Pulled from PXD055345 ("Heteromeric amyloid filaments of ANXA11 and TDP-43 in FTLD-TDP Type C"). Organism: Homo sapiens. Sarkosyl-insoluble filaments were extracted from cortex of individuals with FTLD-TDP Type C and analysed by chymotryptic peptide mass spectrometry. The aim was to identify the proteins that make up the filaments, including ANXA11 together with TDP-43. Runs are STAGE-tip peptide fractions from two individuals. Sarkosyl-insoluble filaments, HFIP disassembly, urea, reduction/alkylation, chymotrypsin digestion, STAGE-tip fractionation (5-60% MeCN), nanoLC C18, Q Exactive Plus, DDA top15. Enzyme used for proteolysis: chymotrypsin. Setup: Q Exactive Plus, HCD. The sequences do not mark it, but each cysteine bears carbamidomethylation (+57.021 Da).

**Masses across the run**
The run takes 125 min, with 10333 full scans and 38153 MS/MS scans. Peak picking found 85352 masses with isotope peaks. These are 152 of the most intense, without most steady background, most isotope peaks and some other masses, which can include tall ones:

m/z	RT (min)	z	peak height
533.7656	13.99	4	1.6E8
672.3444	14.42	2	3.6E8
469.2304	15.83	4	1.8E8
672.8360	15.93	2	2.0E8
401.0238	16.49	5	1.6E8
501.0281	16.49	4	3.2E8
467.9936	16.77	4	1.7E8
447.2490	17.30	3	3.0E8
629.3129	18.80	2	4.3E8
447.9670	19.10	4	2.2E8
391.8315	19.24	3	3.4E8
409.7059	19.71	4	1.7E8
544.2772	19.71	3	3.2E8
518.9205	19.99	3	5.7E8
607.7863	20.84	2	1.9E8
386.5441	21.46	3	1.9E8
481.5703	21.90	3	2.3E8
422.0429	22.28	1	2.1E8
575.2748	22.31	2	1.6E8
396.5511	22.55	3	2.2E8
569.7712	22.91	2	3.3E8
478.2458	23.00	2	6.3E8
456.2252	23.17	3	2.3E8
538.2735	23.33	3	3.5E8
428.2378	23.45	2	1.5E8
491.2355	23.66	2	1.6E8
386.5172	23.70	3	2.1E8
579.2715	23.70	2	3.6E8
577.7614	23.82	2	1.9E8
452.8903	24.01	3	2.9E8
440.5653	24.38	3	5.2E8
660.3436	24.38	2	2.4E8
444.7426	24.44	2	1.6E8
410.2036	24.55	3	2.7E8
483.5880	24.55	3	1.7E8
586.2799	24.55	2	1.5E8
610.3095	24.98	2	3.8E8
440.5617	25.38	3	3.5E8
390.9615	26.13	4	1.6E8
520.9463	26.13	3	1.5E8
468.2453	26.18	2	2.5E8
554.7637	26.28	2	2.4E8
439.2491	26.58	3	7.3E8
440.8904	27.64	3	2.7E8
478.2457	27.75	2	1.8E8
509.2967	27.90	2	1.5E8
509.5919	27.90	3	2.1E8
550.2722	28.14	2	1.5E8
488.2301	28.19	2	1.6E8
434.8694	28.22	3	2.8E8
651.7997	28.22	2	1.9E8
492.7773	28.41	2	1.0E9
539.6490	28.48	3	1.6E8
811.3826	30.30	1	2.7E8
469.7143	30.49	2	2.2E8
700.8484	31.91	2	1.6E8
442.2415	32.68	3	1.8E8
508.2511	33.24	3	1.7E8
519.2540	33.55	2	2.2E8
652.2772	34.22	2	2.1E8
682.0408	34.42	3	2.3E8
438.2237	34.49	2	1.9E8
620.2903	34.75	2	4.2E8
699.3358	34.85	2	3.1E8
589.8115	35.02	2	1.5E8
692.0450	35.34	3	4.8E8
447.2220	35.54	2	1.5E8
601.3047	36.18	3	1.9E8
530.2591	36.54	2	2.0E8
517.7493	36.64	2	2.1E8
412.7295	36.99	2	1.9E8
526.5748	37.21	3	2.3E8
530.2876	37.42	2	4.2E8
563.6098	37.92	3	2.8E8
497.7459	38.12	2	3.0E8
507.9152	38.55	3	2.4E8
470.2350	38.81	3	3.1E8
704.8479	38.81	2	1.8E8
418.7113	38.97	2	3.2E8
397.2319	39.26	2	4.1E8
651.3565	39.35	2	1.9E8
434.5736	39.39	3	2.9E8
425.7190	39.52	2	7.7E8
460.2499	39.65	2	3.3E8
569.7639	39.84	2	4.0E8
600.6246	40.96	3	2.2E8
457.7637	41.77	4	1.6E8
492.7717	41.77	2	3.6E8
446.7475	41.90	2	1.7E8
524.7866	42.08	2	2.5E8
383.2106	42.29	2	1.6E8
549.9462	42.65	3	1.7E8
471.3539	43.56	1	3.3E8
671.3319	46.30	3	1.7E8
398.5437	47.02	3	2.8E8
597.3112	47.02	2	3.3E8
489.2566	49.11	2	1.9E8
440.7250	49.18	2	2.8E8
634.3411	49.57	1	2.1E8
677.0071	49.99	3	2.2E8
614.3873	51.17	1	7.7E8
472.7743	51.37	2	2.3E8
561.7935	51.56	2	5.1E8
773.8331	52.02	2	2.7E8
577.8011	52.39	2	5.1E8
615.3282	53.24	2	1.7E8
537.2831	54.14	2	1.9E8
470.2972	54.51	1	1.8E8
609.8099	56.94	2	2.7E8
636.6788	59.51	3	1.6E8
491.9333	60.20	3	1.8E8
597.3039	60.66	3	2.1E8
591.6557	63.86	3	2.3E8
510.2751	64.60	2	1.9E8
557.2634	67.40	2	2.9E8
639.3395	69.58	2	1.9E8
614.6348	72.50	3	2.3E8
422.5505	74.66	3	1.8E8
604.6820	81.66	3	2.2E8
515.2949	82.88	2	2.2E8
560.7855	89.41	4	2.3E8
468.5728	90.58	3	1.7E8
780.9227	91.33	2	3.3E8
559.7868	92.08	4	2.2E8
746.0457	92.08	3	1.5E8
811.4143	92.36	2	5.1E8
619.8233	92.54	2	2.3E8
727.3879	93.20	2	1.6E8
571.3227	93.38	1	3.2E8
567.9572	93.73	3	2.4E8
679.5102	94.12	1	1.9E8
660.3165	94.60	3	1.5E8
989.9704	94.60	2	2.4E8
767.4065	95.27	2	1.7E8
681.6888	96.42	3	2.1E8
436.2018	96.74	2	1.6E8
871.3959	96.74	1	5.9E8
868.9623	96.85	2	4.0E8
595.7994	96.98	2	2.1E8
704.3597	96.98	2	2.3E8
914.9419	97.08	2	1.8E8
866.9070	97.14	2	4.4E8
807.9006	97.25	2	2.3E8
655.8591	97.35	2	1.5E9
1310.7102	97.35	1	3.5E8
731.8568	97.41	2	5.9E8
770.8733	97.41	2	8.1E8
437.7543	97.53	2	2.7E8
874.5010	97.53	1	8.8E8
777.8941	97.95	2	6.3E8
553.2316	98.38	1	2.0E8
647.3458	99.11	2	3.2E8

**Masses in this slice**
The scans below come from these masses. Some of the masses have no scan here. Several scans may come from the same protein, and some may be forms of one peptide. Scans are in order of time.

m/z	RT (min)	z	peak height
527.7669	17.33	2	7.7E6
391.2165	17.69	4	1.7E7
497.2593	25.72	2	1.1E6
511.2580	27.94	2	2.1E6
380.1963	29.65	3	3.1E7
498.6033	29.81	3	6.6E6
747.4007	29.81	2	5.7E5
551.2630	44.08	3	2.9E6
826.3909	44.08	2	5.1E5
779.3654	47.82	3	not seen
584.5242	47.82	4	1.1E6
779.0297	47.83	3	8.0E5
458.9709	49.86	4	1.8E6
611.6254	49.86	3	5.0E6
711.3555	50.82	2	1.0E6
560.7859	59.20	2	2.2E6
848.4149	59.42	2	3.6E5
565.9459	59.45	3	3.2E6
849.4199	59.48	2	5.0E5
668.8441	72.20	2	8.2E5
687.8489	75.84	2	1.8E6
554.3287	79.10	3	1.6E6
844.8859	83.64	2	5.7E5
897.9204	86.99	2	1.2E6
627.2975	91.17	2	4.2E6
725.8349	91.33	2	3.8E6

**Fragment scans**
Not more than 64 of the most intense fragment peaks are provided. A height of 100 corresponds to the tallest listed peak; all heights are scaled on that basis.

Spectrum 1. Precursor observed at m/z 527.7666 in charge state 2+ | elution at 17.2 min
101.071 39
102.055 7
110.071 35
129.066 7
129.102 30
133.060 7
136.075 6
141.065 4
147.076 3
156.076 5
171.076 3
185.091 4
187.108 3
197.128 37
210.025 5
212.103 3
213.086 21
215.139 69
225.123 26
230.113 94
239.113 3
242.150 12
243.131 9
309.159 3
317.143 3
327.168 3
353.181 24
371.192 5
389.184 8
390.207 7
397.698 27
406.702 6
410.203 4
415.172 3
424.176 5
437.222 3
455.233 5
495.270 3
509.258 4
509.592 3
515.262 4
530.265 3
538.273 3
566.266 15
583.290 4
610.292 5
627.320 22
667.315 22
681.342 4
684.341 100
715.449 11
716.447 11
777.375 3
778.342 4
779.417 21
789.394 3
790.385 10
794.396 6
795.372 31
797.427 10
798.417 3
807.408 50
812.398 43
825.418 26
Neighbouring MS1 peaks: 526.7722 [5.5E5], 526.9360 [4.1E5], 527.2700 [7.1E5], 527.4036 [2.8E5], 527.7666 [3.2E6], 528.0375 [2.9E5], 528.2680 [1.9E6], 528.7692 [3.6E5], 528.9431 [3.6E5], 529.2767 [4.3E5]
Candidate peptides:
#1 ELQGPRGSPN [99%]
Marked peaks: y(1) +N = 133.060, y(2) +P = 230.113, y(3) +S = 317.143, y(5) +RG = 530.265, y(6) +P = 627.320, y(7) +G = 684.341, y(8) +Q = 812.398, y(8)++ = 406.702, b(2) +EL = 243.131, b(3) +Q = 371.192, b(8) = 825.418, y(2)-H2O = 212.103, y(2)-NH3 = 213.086, y(6)-NH3 = 610.292, y(7)-NH3 = 667.315, y(8)-NH3 = 795.372, y(8)-H2O++ = 397.698, b(2)-H2O = 225.123, b(3)-H2O = 353.181, b(4)-H2O = 410.203, b(8)-H2O = 807.408, a(1) = 102.055, a(2) = 215.139, a(8) = 797.427, int. SP = 185.091, int. LQ = 242.150, immonium Q = 101.071

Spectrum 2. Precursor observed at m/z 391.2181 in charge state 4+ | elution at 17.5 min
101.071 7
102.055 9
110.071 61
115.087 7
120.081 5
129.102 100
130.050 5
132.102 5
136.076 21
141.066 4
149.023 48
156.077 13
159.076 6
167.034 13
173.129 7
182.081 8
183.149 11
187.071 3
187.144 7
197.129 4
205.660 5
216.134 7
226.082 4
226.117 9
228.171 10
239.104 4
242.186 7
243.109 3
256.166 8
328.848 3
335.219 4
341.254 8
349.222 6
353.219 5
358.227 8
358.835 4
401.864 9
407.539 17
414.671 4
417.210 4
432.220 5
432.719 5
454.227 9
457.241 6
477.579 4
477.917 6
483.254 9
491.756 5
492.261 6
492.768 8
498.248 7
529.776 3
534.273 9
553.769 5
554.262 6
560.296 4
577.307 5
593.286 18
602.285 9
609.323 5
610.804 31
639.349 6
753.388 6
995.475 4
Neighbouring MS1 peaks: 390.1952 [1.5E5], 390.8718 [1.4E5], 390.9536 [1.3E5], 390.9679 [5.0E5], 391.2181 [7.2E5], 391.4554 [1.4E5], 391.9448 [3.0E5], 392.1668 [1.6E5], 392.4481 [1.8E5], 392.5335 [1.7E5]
Candidate peptides:
#1 IKVPQNQNGKSKGY via the M+1 peak [99%]
Marked peaks: y(1) +Y = 182.081, y(2) +G = 239.104, y(4) +SK = 454.227, y(6) +GK = 639.349, y(7) +N = 753.388, y(9)++ +NQ = 498.248, y(11)++ +PQ = 610.804, y(11)+++ = 407.539, y(13)+++ +KV = 483.254, b(2) +IK = 242.186, b(3) +V = 341.254, y(8)-H2O++ = 432.220, y(10)-NH3++ = 553.769, y(11)-NH3++ = 602.285, immonium Q = 101.071, immonium Y = 136.076, y(8)-H2O++ isotope = 432.719

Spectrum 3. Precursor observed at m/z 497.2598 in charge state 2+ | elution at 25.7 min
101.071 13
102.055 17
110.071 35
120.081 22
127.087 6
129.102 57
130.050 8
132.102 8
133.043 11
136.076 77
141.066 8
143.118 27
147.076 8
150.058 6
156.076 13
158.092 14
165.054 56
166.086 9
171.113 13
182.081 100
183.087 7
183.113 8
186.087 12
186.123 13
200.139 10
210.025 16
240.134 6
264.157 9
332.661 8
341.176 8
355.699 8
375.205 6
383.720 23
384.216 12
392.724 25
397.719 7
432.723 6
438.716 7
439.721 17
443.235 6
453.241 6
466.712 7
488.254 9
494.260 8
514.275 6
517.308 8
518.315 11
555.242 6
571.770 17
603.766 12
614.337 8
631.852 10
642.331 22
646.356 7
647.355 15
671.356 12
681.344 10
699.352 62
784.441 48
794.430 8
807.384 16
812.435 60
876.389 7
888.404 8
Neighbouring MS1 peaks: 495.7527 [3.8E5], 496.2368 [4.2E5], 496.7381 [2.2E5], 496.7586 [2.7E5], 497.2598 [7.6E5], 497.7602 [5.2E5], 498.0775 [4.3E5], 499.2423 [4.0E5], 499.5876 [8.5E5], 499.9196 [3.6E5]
Candidate peptides:
#1 GGTARAQGLY [99%]
Marked peaks: y(1) +Y = 182.081, b(5) = 443.235, b(6) +A = 514.275, b(7) +Q = 642.331, b(8) +G = 699.352, b(9) +L = 812.435, b(8)-H2O = 681.344, b(8)-H2O++ = 341.176, b(9)-H2O = 794.430, b(9)-H2O++ = 397.719, a(7) = 614.337, a(8) = 671.356, a(9) = 784.441, prec-H2O++ = 488.254, immonium Q = 101.071, immonium Y = 136.076

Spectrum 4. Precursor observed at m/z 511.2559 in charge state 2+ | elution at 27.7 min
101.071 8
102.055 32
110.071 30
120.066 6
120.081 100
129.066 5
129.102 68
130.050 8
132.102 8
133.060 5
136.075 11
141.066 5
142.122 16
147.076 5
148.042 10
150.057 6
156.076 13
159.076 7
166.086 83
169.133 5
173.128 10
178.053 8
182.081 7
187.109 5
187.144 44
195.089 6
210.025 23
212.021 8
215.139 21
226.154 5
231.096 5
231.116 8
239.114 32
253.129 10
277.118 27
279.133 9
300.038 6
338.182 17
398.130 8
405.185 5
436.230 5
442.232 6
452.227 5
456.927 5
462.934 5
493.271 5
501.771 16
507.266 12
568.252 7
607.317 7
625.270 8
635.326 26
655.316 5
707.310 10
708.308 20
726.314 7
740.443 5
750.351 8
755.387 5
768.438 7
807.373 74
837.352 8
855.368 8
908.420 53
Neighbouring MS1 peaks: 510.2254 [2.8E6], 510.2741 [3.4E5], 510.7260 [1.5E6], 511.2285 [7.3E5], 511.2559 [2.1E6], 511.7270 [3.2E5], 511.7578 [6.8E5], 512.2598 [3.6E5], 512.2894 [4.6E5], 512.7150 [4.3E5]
Candidate peptides:
#1 ITGDQARNF [99%]
Marked peaks: y(1) +F = 166.086, y(3) +RN = 436.230, y(4) +A = 507.266, y(5) +Q = 635.326, y(6) +D = 750.351, y(7) +G = 807.373, y(8) +T = 908.420, b(2) +IT = 215.139, a(2) = 187.144, int. TG-H2O = 141.066, int. TG = 159.076, immonium Q = 101.071, immonium F = 120.081

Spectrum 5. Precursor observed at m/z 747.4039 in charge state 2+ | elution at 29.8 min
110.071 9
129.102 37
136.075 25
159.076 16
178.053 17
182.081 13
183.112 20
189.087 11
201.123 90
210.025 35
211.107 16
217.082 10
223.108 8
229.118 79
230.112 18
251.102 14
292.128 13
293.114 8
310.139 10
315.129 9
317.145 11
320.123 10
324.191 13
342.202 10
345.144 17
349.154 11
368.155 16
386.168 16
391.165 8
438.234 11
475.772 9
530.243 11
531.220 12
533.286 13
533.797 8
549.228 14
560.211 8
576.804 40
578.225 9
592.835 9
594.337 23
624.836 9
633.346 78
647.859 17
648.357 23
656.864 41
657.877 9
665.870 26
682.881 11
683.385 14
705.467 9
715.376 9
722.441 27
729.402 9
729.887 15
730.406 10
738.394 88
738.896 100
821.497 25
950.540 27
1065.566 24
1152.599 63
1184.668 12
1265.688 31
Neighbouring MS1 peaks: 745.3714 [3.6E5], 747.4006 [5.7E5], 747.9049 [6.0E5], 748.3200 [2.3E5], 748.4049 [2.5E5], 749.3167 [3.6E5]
Candidate peptides:
#1 EVLSDEVKRKQY [99%]
Marked peaks: y(1) +Y = 182.081, y(2) +Q = 310.139, y(3) +K = 438.234, y(4) +R = 594.337, y(6) +VK = 821.497, y(7) +E = 950.540, y(7)++ = 475.772, y(8) +D = 1065.566, y(8)++ = 533.286, y(9) +S = 1152.599, y(9)++ = 576.804, y(10) +L = 1265.688, y(10)++ = 633.346, y(11)++ +V = 682.881, b(2) +EV = 229.118, b(3) +L = 342.202, b(10) = 1184.668, b(10)++ = 592.835, b(11)++ +Q = 656.864, y(2)-H2O = 292.128, y(2)-NH3 = 293.114, y(10)-NH3++ = 624.836, b(2)-H2O = 211.107, b(3)-H2O = 324.191, b(11)-H2O++ = 647.859, b(11)-NH3++ = 648.357, a(2) = 201.123, prec-H2O++ = 738.394, immonium Y = 136.075, y(11)++ isotope = 683.385, prec-H2O++ isotope = 738.896

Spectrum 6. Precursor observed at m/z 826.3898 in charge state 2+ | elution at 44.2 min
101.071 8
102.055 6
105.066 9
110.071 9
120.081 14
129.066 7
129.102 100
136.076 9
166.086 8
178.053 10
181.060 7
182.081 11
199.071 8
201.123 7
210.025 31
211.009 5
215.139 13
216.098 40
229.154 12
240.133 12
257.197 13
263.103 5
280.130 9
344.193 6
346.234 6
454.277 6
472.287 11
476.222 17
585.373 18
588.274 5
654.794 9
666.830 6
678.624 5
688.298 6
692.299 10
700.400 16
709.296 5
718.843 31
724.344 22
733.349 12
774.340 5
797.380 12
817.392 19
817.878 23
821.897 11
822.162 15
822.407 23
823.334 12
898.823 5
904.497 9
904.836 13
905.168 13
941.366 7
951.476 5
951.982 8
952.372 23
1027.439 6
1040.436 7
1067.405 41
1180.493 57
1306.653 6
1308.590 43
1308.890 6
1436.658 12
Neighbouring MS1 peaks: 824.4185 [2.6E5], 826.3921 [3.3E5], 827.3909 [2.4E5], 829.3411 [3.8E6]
Candidate peptides:
#1 SQKKLDEMTDRDW [99%]
Marked peaks: y(3) +RDW = 476.222, y(5) +TD = 692.299, y(6) +M = 823.334, y(7) +E = 952.372, y(8) +D = 1067.405, y(9) +L = 1180.493, y(10) +K = 1308.590, y(10)++ = 654.794, y(11) +K = 1436.658, y(11)++ = 718.843, b(2) +SQ = 216.098, b(3) +K = 344.193, b(4) +K = 472.287, b(5) +L = 585.373, b(6) +D = 700.400, b(11)++ = 666.830, b(12)++ +D = 724.344, b(2)-NH3 = 199.071, b(4)-H2O = 454.277, prec-H2O++ = 817.392, prec-NH3++ = 817.878, int. KK = 257.197, immonium Q = 101.071, immonium E = 102.055

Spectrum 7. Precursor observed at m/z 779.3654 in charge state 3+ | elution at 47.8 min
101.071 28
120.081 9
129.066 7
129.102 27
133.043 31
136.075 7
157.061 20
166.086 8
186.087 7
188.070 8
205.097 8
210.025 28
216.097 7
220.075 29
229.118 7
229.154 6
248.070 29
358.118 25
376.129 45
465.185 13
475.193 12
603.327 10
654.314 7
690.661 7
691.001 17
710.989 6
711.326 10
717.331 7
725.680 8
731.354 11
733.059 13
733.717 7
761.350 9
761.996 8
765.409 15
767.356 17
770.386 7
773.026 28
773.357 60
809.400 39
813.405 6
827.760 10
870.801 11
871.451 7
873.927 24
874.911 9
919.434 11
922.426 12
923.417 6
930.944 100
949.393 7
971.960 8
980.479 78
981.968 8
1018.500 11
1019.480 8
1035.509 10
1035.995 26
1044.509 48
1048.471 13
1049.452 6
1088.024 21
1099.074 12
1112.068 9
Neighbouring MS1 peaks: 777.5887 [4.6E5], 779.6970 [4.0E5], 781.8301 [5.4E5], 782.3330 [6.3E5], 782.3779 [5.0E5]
Candidate peptides:
#1 CSQVNEGVREKENSDRLEW via the M+1 peak [99%]
Marked peaks: y(1) +W = 205.097, y(4) +RLE = 603.327, y(7) +NSD = 919.434, y(8) +E = 1048.471, y(11)++ +REK = 731.354, y(13)++ +GV = 809.400, y(14)++ +E = 873.927, y(15)++ +N = 930.944, y(16)++ +V = 980.479, y(17)++ +Q = 1044.509, y(18)++ +S = 1088.024, y(18)+++ = 725.680, b(2) +CS = 248.070, b(3) +Q = 376.129, b(4) +V = 475.193, y(15)-NH3++ = 922.426, y(16)-NH3++ = 971.960, y(17)-H2O++ = 1035.509, y(17)-NH3++ = 1035.995, b(3)-H2O = 358.118, a(1) = 133.043, a(2) = 220.075, prec-H2O+++ = 773.026, prec-NH3+++ = 773.357, int. SQ = 216.097, immonium Q = 101.071

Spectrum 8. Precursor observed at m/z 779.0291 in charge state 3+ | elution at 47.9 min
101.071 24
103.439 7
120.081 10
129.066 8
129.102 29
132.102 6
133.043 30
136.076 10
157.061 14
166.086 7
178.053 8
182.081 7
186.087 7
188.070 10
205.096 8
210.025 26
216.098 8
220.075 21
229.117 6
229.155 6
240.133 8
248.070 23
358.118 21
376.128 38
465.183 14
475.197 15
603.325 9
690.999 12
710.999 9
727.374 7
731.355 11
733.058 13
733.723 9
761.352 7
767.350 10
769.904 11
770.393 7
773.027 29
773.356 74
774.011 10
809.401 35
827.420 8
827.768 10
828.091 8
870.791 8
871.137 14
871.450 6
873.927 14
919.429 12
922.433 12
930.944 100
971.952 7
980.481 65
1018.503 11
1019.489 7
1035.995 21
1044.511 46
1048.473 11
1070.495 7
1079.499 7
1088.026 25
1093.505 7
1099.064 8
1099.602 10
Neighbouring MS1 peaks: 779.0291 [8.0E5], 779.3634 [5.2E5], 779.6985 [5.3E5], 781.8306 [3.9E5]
Candidate peptides:
#1 CSQVNEGVREKENSDRLEW [99%]
Marked peaks: y(1) +W = 205.096, y(4) +RLE = 603.325, y(7) +NSD = 919.429, y(8) +E = 1048.473, y(11)++ +REK = 731.355, y(13)++ +GV = 809.401, y(14)++ +E = 873.927, y(15)++ +N = 930.944, y(16)++ +V = 980.481, y(17)++ +Q = 1044.511, y(18)++ +S = 1088.026, b(2) +CS = 248.070, b(3) +Q = 376.128, b(4) +V = 475.197, y(15)-NH3++ = 922.433, y(17)-NH3++ = 1035.995, y(18)-NH3++ = 1079.499, b(3)-H2O = 358.118, a(1) = 133.043, a(2) = 220.075, prec-H2O+++ = 773.027, prec-NH3+++ = 773.356, int. SQ = 216.098, immonium Q = 101.071

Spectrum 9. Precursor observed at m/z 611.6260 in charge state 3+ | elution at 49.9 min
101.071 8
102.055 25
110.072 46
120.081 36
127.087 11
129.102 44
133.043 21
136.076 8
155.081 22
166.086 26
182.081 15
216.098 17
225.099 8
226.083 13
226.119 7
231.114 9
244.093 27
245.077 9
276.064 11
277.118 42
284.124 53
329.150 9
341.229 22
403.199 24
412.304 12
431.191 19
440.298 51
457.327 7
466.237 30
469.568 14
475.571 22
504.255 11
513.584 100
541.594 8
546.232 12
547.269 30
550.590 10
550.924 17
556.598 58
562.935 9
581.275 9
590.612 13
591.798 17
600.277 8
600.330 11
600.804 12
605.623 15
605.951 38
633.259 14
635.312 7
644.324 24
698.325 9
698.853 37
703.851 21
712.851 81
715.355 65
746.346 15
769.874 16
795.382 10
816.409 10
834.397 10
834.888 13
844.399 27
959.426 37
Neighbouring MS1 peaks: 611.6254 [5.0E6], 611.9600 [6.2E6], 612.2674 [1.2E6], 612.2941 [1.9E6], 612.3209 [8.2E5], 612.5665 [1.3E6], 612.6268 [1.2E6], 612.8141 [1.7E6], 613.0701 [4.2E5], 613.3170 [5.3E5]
Candidate peptides:
#1 RIAVCDEDKLSHNEF [99%]
Marked peaks: y(1) +F = 166.086, y(4) +HNE = 546.232, y(5) +S = 633.259, y(6) +L = 746.346, b(3) +RIA = 341.229, b(4) +V = 440.298, b(5) +C = 600.330, b(6) +D = 715.355, b(7) +E = 844.399, b(8) +D = 959.426, b(10)++ +KL = 600.804, b(11)++ +S = 644.324, b(12)++ +H = 712.851, b(13)++ +N = 769.874, b(14)++ +E = 834.397, y(2)-H2O = 277.118, b(2)-NH3++ = 127.087, b(6)-NH3 = 698.325, b(10)-H2O++ = 591.798, b(11)-H2O++ = 635.312, b(12)-H2O++ = 703.851, a(4) = 412.304, a(7) = 816.409, prec-H2O+++ = 605.623, prec-NH3+++ = 605.951, int. NE-CO = 216.098, int. SH = 225.099, int. NE-H2O = 226.083, int. NE = 244.093, int. DE = 245.077, int. CD = 276.064, immonium E = 102.055, immonium H = 110.072, immonium F = 120.081, immonium C(cam) = 133.043

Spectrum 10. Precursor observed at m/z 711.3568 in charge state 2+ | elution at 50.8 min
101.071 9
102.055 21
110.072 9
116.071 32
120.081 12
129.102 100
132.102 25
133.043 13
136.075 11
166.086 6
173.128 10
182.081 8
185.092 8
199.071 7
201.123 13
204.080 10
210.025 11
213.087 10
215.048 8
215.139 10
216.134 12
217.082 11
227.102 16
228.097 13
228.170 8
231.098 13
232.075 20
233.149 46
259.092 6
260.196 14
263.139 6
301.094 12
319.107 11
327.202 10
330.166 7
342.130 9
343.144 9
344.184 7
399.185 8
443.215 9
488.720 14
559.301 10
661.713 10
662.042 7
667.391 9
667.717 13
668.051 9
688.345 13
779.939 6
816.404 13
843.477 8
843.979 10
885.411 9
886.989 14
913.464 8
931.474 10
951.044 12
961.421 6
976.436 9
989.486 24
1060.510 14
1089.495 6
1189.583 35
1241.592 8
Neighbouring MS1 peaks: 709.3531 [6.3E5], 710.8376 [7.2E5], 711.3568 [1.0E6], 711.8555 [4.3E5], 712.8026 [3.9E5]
Candidate peptides:
#1 VKGLSEDTTEETL [90%]
Marked peaks: y(1) +L = 132.102, y(2) +T = 233.149, b(2) +VK = 228.170, b(9) = 931.474, b(10) +E = 1060.510, y(2)-H2O = 215.139, y(3)-H2O = 344.184, b(9)-H2O = 913.464, immonium E = 102.055

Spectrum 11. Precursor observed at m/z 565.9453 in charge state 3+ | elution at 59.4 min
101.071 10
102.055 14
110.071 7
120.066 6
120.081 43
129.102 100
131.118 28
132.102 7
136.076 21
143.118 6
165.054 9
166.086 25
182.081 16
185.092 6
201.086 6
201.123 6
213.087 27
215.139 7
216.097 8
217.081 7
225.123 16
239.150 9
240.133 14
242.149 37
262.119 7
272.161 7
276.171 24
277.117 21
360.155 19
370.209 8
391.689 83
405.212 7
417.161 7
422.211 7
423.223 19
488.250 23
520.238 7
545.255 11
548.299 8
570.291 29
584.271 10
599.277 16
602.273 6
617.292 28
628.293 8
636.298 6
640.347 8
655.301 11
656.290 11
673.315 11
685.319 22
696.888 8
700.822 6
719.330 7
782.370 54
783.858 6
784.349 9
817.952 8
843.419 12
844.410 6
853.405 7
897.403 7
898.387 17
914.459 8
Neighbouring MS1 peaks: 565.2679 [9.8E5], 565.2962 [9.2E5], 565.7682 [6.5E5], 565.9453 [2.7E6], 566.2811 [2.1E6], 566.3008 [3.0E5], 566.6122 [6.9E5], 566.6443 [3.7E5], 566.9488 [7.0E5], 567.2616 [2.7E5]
Candidate peptides:
#1 IQQKTDEAPDFKEF [99%]
Marked peaks: y(1) +F = 166.086, y(3) +KE = 423.223, y(4) +F = 570.291, y(5) +D = 685.319, y(6) +P = 782.370, y(6)++ = 391.689, y(7) +A = 853.405, b(2) +IQ = 242.149, b(3) +Q = 370.209, b(7) = 843.419, b(7)++ = 422.211, b(8) +A = 914.459, y(2)-H2O = 277.117, y(3)-H2O = 405.212, y(11)-NH3++ = 655.301, y(12)-NH3++ = 719.330, b(2)-NH3 = 225.123, int. PD-CO = 185.092, int. EA = 201.086, int. PD = 213.087, int. TD = 217.081, int. FK = 276.171, int. PDF = 360.155, int. TDEA = 417.161, int. PDFK = 488.250, int. DFKE = 520.238, int. PDFKE = 617.292, immonium Q = 101.071, immonium E = 102.055, immonium F = 120.081

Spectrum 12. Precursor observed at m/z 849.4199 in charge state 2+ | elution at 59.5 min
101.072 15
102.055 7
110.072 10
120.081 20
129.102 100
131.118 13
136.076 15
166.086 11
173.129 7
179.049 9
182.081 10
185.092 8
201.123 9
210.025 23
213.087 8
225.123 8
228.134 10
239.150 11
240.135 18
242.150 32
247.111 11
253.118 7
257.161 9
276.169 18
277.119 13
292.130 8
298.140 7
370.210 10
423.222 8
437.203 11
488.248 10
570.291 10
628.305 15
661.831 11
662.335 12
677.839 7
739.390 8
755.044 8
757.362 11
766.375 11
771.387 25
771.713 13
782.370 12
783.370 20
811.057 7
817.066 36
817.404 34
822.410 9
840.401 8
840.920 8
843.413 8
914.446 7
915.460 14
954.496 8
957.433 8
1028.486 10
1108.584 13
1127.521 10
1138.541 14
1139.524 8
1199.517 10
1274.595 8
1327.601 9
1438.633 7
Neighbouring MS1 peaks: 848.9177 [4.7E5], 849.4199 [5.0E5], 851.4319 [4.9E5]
Candidate peptides:
#1 IQQKTDEAPDFKEF via the M+2 peak [99%]
Marked peaks: y(1) +F = 166.086, y(3) +KE = 423.222, y(4) +F = 570.291, y(6) +PD = 782.370, b(2) +IQ = 242.150, b(3) +Q = 370.210, b(7) = 843.413, b(8) +A = 914.446, y(2)-H2O = 277.119, b(2)-NH3 = 225.123, b(11)-H2O++ = 628.305, b(13)-NH3++ = 757.362, int. EAP = 298.140, int. PDFK = 488.248, immonium Q = 101.072, immonium E = 102.055, immonium F = 120.081, y(6) isotope = 783.370

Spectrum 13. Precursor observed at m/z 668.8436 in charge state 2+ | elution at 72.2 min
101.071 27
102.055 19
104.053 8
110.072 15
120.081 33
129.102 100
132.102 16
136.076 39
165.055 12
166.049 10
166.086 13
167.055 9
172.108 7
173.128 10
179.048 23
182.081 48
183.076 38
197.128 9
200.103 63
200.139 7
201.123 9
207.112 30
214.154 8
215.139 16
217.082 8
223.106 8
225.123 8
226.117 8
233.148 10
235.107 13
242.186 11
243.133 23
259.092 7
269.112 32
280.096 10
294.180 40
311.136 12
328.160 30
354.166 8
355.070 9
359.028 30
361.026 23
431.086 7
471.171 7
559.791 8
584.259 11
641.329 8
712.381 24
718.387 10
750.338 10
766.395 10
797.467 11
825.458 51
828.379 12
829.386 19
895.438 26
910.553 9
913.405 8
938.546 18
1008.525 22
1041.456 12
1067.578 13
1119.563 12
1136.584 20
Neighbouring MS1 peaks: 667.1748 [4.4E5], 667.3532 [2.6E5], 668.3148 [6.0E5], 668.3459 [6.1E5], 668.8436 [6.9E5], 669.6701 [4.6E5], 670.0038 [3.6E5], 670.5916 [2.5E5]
Candidate peptides:
#1 AQQIEEETIKF via the M+1 peak [99%]
Marked peaks: y(1) +F = 166.086, y(2) +K = 294.180, y(6) = 766.395, y(7) +E = 895.438, y(8) +I = 1008.525, y(9) +Q = 1136.584, b(2) +AQ = 200.103, b(3) +Q = 328.160, b(7) = 828.379, y(9)-NH3 = 1119.563, y(9)-H2O++ = 559.791, b(2)-NH3 = 183.076, b(3)-NH3 = 311.136, a(2) = 172.108, immonium Q = 101.071, immonium E = 102.055, immonium F = 120.081, b(7) isotope = 829.386

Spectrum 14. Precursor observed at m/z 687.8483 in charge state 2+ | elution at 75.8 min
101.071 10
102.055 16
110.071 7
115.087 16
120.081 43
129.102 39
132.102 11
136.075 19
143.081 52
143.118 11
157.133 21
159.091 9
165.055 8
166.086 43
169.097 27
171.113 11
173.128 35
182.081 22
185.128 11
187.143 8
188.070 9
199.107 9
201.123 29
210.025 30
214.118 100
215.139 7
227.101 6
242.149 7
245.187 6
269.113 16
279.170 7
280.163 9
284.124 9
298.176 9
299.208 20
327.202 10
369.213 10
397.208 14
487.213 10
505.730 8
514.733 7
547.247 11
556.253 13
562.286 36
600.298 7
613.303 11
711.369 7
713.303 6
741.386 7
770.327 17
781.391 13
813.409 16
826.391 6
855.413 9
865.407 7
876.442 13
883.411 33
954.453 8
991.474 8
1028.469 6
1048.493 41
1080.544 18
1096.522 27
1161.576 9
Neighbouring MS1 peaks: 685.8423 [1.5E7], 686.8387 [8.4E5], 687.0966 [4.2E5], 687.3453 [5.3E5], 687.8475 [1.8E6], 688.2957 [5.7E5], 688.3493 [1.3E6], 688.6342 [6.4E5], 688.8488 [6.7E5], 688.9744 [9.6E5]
Candidate peptides:
#1 AAALGDGKEPEGIF [99%]
Marked peaks: y(1) +F = 166.086, y(2) +I = 279.170, y(5) +PEG = 562.286, y(8) +GKE = 876.442, y(9) +D = 991.474, y(10) +G = 1048.493, y(11) +L = 1161.576, b(2) +AA = 143.081, b(3) +A = 214.118, b(4) +L = 327.202, b(9) = 813.409, b(12) +PEG = 1096.522, a(2) = 115.087, a(4) = 299.208, int. ALG = 242.149, int. PEG = 284.124, int. PEGI = 397.208, immonium E = 102.055, immonium F = 120.081

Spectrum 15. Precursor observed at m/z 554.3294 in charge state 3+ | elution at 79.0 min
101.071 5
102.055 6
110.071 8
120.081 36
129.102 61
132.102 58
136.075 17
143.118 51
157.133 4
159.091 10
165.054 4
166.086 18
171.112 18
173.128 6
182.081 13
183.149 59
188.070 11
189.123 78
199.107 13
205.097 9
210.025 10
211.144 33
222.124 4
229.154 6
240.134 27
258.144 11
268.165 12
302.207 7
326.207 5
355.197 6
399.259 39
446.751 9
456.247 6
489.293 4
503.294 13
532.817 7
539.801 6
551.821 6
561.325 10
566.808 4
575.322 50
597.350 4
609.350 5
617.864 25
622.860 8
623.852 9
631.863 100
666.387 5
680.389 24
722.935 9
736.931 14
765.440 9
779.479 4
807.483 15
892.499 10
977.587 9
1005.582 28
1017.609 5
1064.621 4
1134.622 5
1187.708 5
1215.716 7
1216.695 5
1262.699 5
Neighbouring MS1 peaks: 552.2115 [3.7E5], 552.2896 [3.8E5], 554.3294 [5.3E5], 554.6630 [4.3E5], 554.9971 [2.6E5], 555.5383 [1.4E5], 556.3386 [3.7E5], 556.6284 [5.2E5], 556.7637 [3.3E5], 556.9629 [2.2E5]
Candidate peptides:
#1 KEPTPIQRQAIPIGL [99%]
Marked peaks: y(1) +L = 132.102, y(2) +G = 189.123, y(3) +I = 302.207, y(4) +P = 399.259, b(2) +KE = 258.144, b(3) +P = 355.197, b(4) +T = 456.247, b(9)++ = 539.801, b(10)++ +A = 575.322, b(11)++ +I = 631.863, b(12)++ +P = 680.389, b(13)++ +I = 736.931, b(14)++ +G = 765.440, y(2)-H2O = 171.112, b(2)-H2O = 240.134, b(10)-NH3++ = 566.808, b(11)-H2O++ = 622.860, int. PI-CO = 183.149, int. PT = 199.107, int. PI = 211.144, int. PIG = 268.165, immonium Q = 101.071, immonium E = 102.055

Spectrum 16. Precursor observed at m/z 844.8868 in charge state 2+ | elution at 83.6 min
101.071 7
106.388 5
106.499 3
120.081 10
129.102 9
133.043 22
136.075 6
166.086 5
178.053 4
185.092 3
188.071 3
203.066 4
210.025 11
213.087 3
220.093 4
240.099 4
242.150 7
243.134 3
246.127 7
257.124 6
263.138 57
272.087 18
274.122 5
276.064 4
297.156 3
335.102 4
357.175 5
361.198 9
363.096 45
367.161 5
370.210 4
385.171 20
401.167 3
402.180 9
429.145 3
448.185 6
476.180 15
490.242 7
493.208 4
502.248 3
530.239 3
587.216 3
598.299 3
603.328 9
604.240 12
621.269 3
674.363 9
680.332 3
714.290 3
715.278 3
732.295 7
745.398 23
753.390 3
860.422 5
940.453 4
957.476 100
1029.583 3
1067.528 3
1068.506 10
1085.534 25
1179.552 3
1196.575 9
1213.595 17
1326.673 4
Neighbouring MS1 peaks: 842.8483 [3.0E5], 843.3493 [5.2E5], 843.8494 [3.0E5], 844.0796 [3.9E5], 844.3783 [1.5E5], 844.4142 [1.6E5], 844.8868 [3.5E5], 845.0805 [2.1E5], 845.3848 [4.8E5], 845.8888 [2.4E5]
Candidate peptides:
#1 SDCLQQPDAALERW [99%]
Marked peaks: y(2) +RW = 361.198, y(3) +E = 490.242, y(4) +L = 603.328, y(5) +A = 674.363, y(6) +A = 745.398, y(7) +D = 860.422, y(8) +P = 957.476, y(9) +Q = 1085.534, y(10) +Q = 1213.595, y(11) +L = 1326.673, b(2) +SD = 203.066, b(3) +C = 363.096, b(4) +L = 476.180, b(5) +Q = 604.240, b(6) +Q = 732.295, y(8)-NH3 = 940.453, y(9)-H2O = 1067.528, y(9)-NH3 = 1068.506, y(10)-NH3 = 1196.575, y(10)-H2O++ = 598.299, b(5)-NH3 = 587.216, b(6)-H2O = 714.290, b(6)-NH3 = 715.278, a(3) = 335.102, a(4) = 448.185, int. PD-CO = 185.092, int. PD = 213.087, int. LQ = 242.150, int. LE = 243.134, int. CL-CO = 246.127, int. QQ = 257.124, int. CL = 274.122, int. DC = 276.064, int. LQQ = 370.210, int. CLQ = 402.180, int. CLQQ = 530.239, immonium Q = 101.071, immonium C(cam) = 133.043

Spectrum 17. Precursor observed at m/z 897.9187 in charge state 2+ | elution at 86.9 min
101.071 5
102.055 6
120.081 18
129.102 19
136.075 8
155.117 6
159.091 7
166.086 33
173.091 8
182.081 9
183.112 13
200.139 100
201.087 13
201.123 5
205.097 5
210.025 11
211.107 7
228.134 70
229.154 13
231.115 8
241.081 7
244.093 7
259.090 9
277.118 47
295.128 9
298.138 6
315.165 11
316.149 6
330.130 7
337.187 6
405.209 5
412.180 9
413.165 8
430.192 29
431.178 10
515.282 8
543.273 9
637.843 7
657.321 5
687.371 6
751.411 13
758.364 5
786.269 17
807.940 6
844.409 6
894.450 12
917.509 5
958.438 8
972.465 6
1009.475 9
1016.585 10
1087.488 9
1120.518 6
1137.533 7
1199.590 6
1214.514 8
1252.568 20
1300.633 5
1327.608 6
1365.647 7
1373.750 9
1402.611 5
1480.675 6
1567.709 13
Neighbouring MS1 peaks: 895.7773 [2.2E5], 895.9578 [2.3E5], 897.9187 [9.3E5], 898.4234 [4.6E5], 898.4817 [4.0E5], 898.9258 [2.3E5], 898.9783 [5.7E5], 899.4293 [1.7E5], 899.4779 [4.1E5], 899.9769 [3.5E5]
Candidate peptides:
#1 NLSDIDQDGKLTAEEF [99%]
Marked peaks: y(1) +F = 166.086, y(2) +E = 295.128, y(8) = 894.450, y(9) +D = 1009.475, y(10) +Q = 1137.533, y(11) +D = 1252.568, y(12) +I = 1365.647, y(13) +D = 1480.675, y(14) +S = 1567.709, b(2) +NL = 228.134, b(3) +S = 315.165, b(4) +D = 430.192, b(5) +I = 543.273, b(11) = 1199.590, b(12) +T = 1300.633, y(2)-H2O = 277.118, y(10)-NH3 = 1120.518, b(2)-NH3 = 211.107, b(3)-NH3 = 298.138, b(4)-H2O = 412.180, b(4)-NH3 = 413.165, a(2) = 200.139, a(5) = 515.282, int. TA = 173.091, int. LS-H2O = 183.112, int. AE = 201.087, int. LS = 201.123, int. EE-H2O = 241.081, int. DQ = 244.093, int. EE = 259.090, int. LSD = 316.149, int. AEE = 330.130, int. SDID = 431.178, immonium Q = 101.071, immonium E = 102.055, immonium F = 120.081

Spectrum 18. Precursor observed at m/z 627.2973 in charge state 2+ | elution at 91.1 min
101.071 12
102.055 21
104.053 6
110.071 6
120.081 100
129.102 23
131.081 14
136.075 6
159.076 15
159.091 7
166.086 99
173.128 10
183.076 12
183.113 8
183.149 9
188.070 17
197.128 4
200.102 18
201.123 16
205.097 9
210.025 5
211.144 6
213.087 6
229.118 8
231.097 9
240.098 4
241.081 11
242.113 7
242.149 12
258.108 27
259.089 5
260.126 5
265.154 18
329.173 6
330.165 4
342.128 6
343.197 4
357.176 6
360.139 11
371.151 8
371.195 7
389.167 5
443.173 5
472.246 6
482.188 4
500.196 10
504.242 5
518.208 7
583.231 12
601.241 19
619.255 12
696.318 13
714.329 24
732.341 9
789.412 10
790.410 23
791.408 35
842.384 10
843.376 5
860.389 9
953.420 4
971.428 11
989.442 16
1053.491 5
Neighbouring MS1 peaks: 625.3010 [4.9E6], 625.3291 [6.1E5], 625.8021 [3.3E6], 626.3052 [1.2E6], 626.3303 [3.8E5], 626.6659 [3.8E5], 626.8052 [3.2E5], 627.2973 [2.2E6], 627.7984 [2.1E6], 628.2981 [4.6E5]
Candidate peptides:
#1 SATEETLQEVF [99%]
Marked peaks: y(1) +F = 166.086, y(2) +V = 265.154, b(2) +SA = 159.076, b(3) +T = 260.126, b(4) +E = 389.167, b(5) +E = 518.208, b(6) +T = 619.255, b(7) +L = 732.341, b(9) +QE = 989.442, y(4)-H2O = 504.242, b(3)-H2O = 242.113, b(4)-H2O = 371.151, b(5)-H2O = 500.196, b(6)-H2O = 601.241, b(7)-H2O = 714.329, b(8)-H2O = 842.384, b(8)-NH3 = 843.376, b(9)-H2O = 971.428, a(2) = 131.081, int. EV-CO = 201.123, int. TE-H2O = 213.087, int. EV = 229.118, int. TE = 231.097, int. QE-H2O = 240.098, int. LQ = 242.149, int. QE = 258.108, int. TEE-H2O = 342.128, int. TLQ = 343.197, int. QEV = 357.176, int. TEE = 360.139, immonium Q = 101.071, immonium E = 102.055, immonium F = 120.081

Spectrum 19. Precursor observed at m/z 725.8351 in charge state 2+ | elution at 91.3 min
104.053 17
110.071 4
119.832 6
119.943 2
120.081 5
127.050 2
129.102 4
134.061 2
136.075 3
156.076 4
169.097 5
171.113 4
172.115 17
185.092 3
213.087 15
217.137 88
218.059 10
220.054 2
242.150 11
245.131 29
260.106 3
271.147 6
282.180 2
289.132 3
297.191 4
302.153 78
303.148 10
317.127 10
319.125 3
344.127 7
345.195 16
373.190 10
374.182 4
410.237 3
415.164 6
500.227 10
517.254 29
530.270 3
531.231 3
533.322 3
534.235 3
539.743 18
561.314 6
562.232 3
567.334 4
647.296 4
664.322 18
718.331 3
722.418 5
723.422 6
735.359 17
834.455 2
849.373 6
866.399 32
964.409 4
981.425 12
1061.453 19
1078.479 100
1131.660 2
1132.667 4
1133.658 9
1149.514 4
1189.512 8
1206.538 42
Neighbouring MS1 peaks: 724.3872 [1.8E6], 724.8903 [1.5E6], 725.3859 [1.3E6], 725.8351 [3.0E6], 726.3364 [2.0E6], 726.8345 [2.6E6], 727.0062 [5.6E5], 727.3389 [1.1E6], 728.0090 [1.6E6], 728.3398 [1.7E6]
Candidate peptides:
#1 MIGAPDMAFPRMN [99%]
Marked peaks: y(4) = 517.254, y(5) +F = 664.322, y(6) +A = 735.359, y(7) +M = 866.399, y(8) +D = 981.425, y(9) +P = 1078.479, y(9)++ = 539.743, y(10) +A = 1149.514, y(11) +G = 1206.538, b(2) +MI = 245.131, b(3) +G = 302.153, b(4) +A = 373.190, y(4)-NH3 = 500.227, y(5)-NH3 = 647.296, y(6)-NH3 = 718.331, y(7)-NH3 = 849.373, y(9)-NH3 = 1061.453, y(9)-NH3++ = 531.231, y(11)-NH3 = 1189.512, a(2) = 217.137, a(4) = 345.195, int. AP = 169.097, int. IG = 171.113, int. PD-CO = 185.092, int. PD = 213.087, int. IGA = 242.150, int. PDM = 344.127, int. APDM = 415.164, int. PDMAF = 562.232, immonium M = 104.053, immonium F = 120.081

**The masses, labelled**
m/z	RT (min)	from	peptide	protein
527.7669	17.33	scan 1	ELQGPRGSPN	NCL
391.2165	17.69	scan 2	IKVPQNQNGKSKGY via the M+1 peak	NCL
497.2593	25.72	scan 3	GGTARAQGLY	DNAJA3
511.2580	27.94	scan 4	ITGDQARNF	ITSN1 (or a close relative)
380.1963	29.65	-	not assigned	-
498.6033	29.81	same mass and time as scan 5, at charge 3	EVLSDEVKRKQY	DNAJA3
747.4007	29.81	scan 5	EVLSDEVKRKQY	DNAJA3
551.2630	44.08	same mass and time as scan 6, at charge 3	SQKKLDEMTDRDW	DDX23
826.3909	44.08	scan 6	SQKKLDEMTDRDW	DDX23
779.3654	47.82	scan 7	CSQVNEGVREKENSDRLEW via the M+1 peak	ITSN1 (or a close relative)
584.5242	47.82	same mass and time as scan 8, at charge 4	CSQVNEGVREKENSDRLEW	ITSN1 (or a close relative)
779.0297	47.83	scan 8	CSQVNEGVREKENSDRLEW	ITSN1 (or a close relative)
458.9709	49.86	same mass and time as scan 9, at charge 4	RIAVCDEDKLSHNEF	DOC2A
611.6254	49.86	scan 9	RIAVCDEDKLSHNEF	DOC2A
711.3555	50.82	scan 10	VKGLSEDTTEETL	NCL
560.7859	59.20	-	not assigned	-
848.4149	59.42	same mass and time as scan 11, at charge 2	IQQKTDEAPDFKEF	ITSN1
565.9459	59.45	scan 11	IQQKTDEAPDFKEF	ITSN1
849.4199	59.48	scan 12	IQQKTDEAPDFKEF via the M+2 peak	ITSN1
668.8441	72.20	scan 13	AQQIEEETIKF via the M+1 peak	DDX23
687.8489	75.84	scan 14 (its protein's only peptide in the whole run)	AAALGDGKEPEGIF	MRPL20 (rests on one peptide)
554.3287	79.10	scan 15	KEPTPIQRQAIPIGL	DDX23
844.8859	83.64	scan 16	SDCLQQPDAALERW	DOC2A
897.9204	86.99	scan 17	NLSDIDQDGKLTAEEF	ITSN1
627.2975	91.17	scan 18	SATEETLQEVF	NCL
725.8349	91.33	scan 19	MIGAPDMAFPRMN	MT-CO1

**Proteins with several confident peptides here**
- Scans 1, 2, 10 and 18: 4 peptides of Nucleolin (NCL, P19338). These scans cover residues 496-506, 512-525, 556-565 and 576-588 of its 710 residues.
- Scans 3 and 5: 2 peptides of DnaJ homolog subfamily A member 3, mitochondrial (DNAJA3, Q96EY1). These scans cover residues 143-154 and 360-369 of its 480 residues.
- Scans 4, 7, 8, 11, 12 and 17: 4 peptides of Intersectin-1 (ITSN1, Q15811). These scans cover residues 39-47, 264-279, 1343-1356 and 1417-1435 of its 1721 residues. 2 of the peptides could also come from a close relative.
- Scans 6, 13 and 15: 3 peptides of Probable ATP-dependent RNA helicase DDX23 (DDX23, Q9BUQ8). These scans cover residues 358-370, 412-426 and 481-491 of its 820 residues.
- Scans 9 and 16: 2 peptides of Double C2-like domain-containing protein alpha (DOC2A, Q14183). These scans cover residues 176-190 and 370-383 of its 400 residues.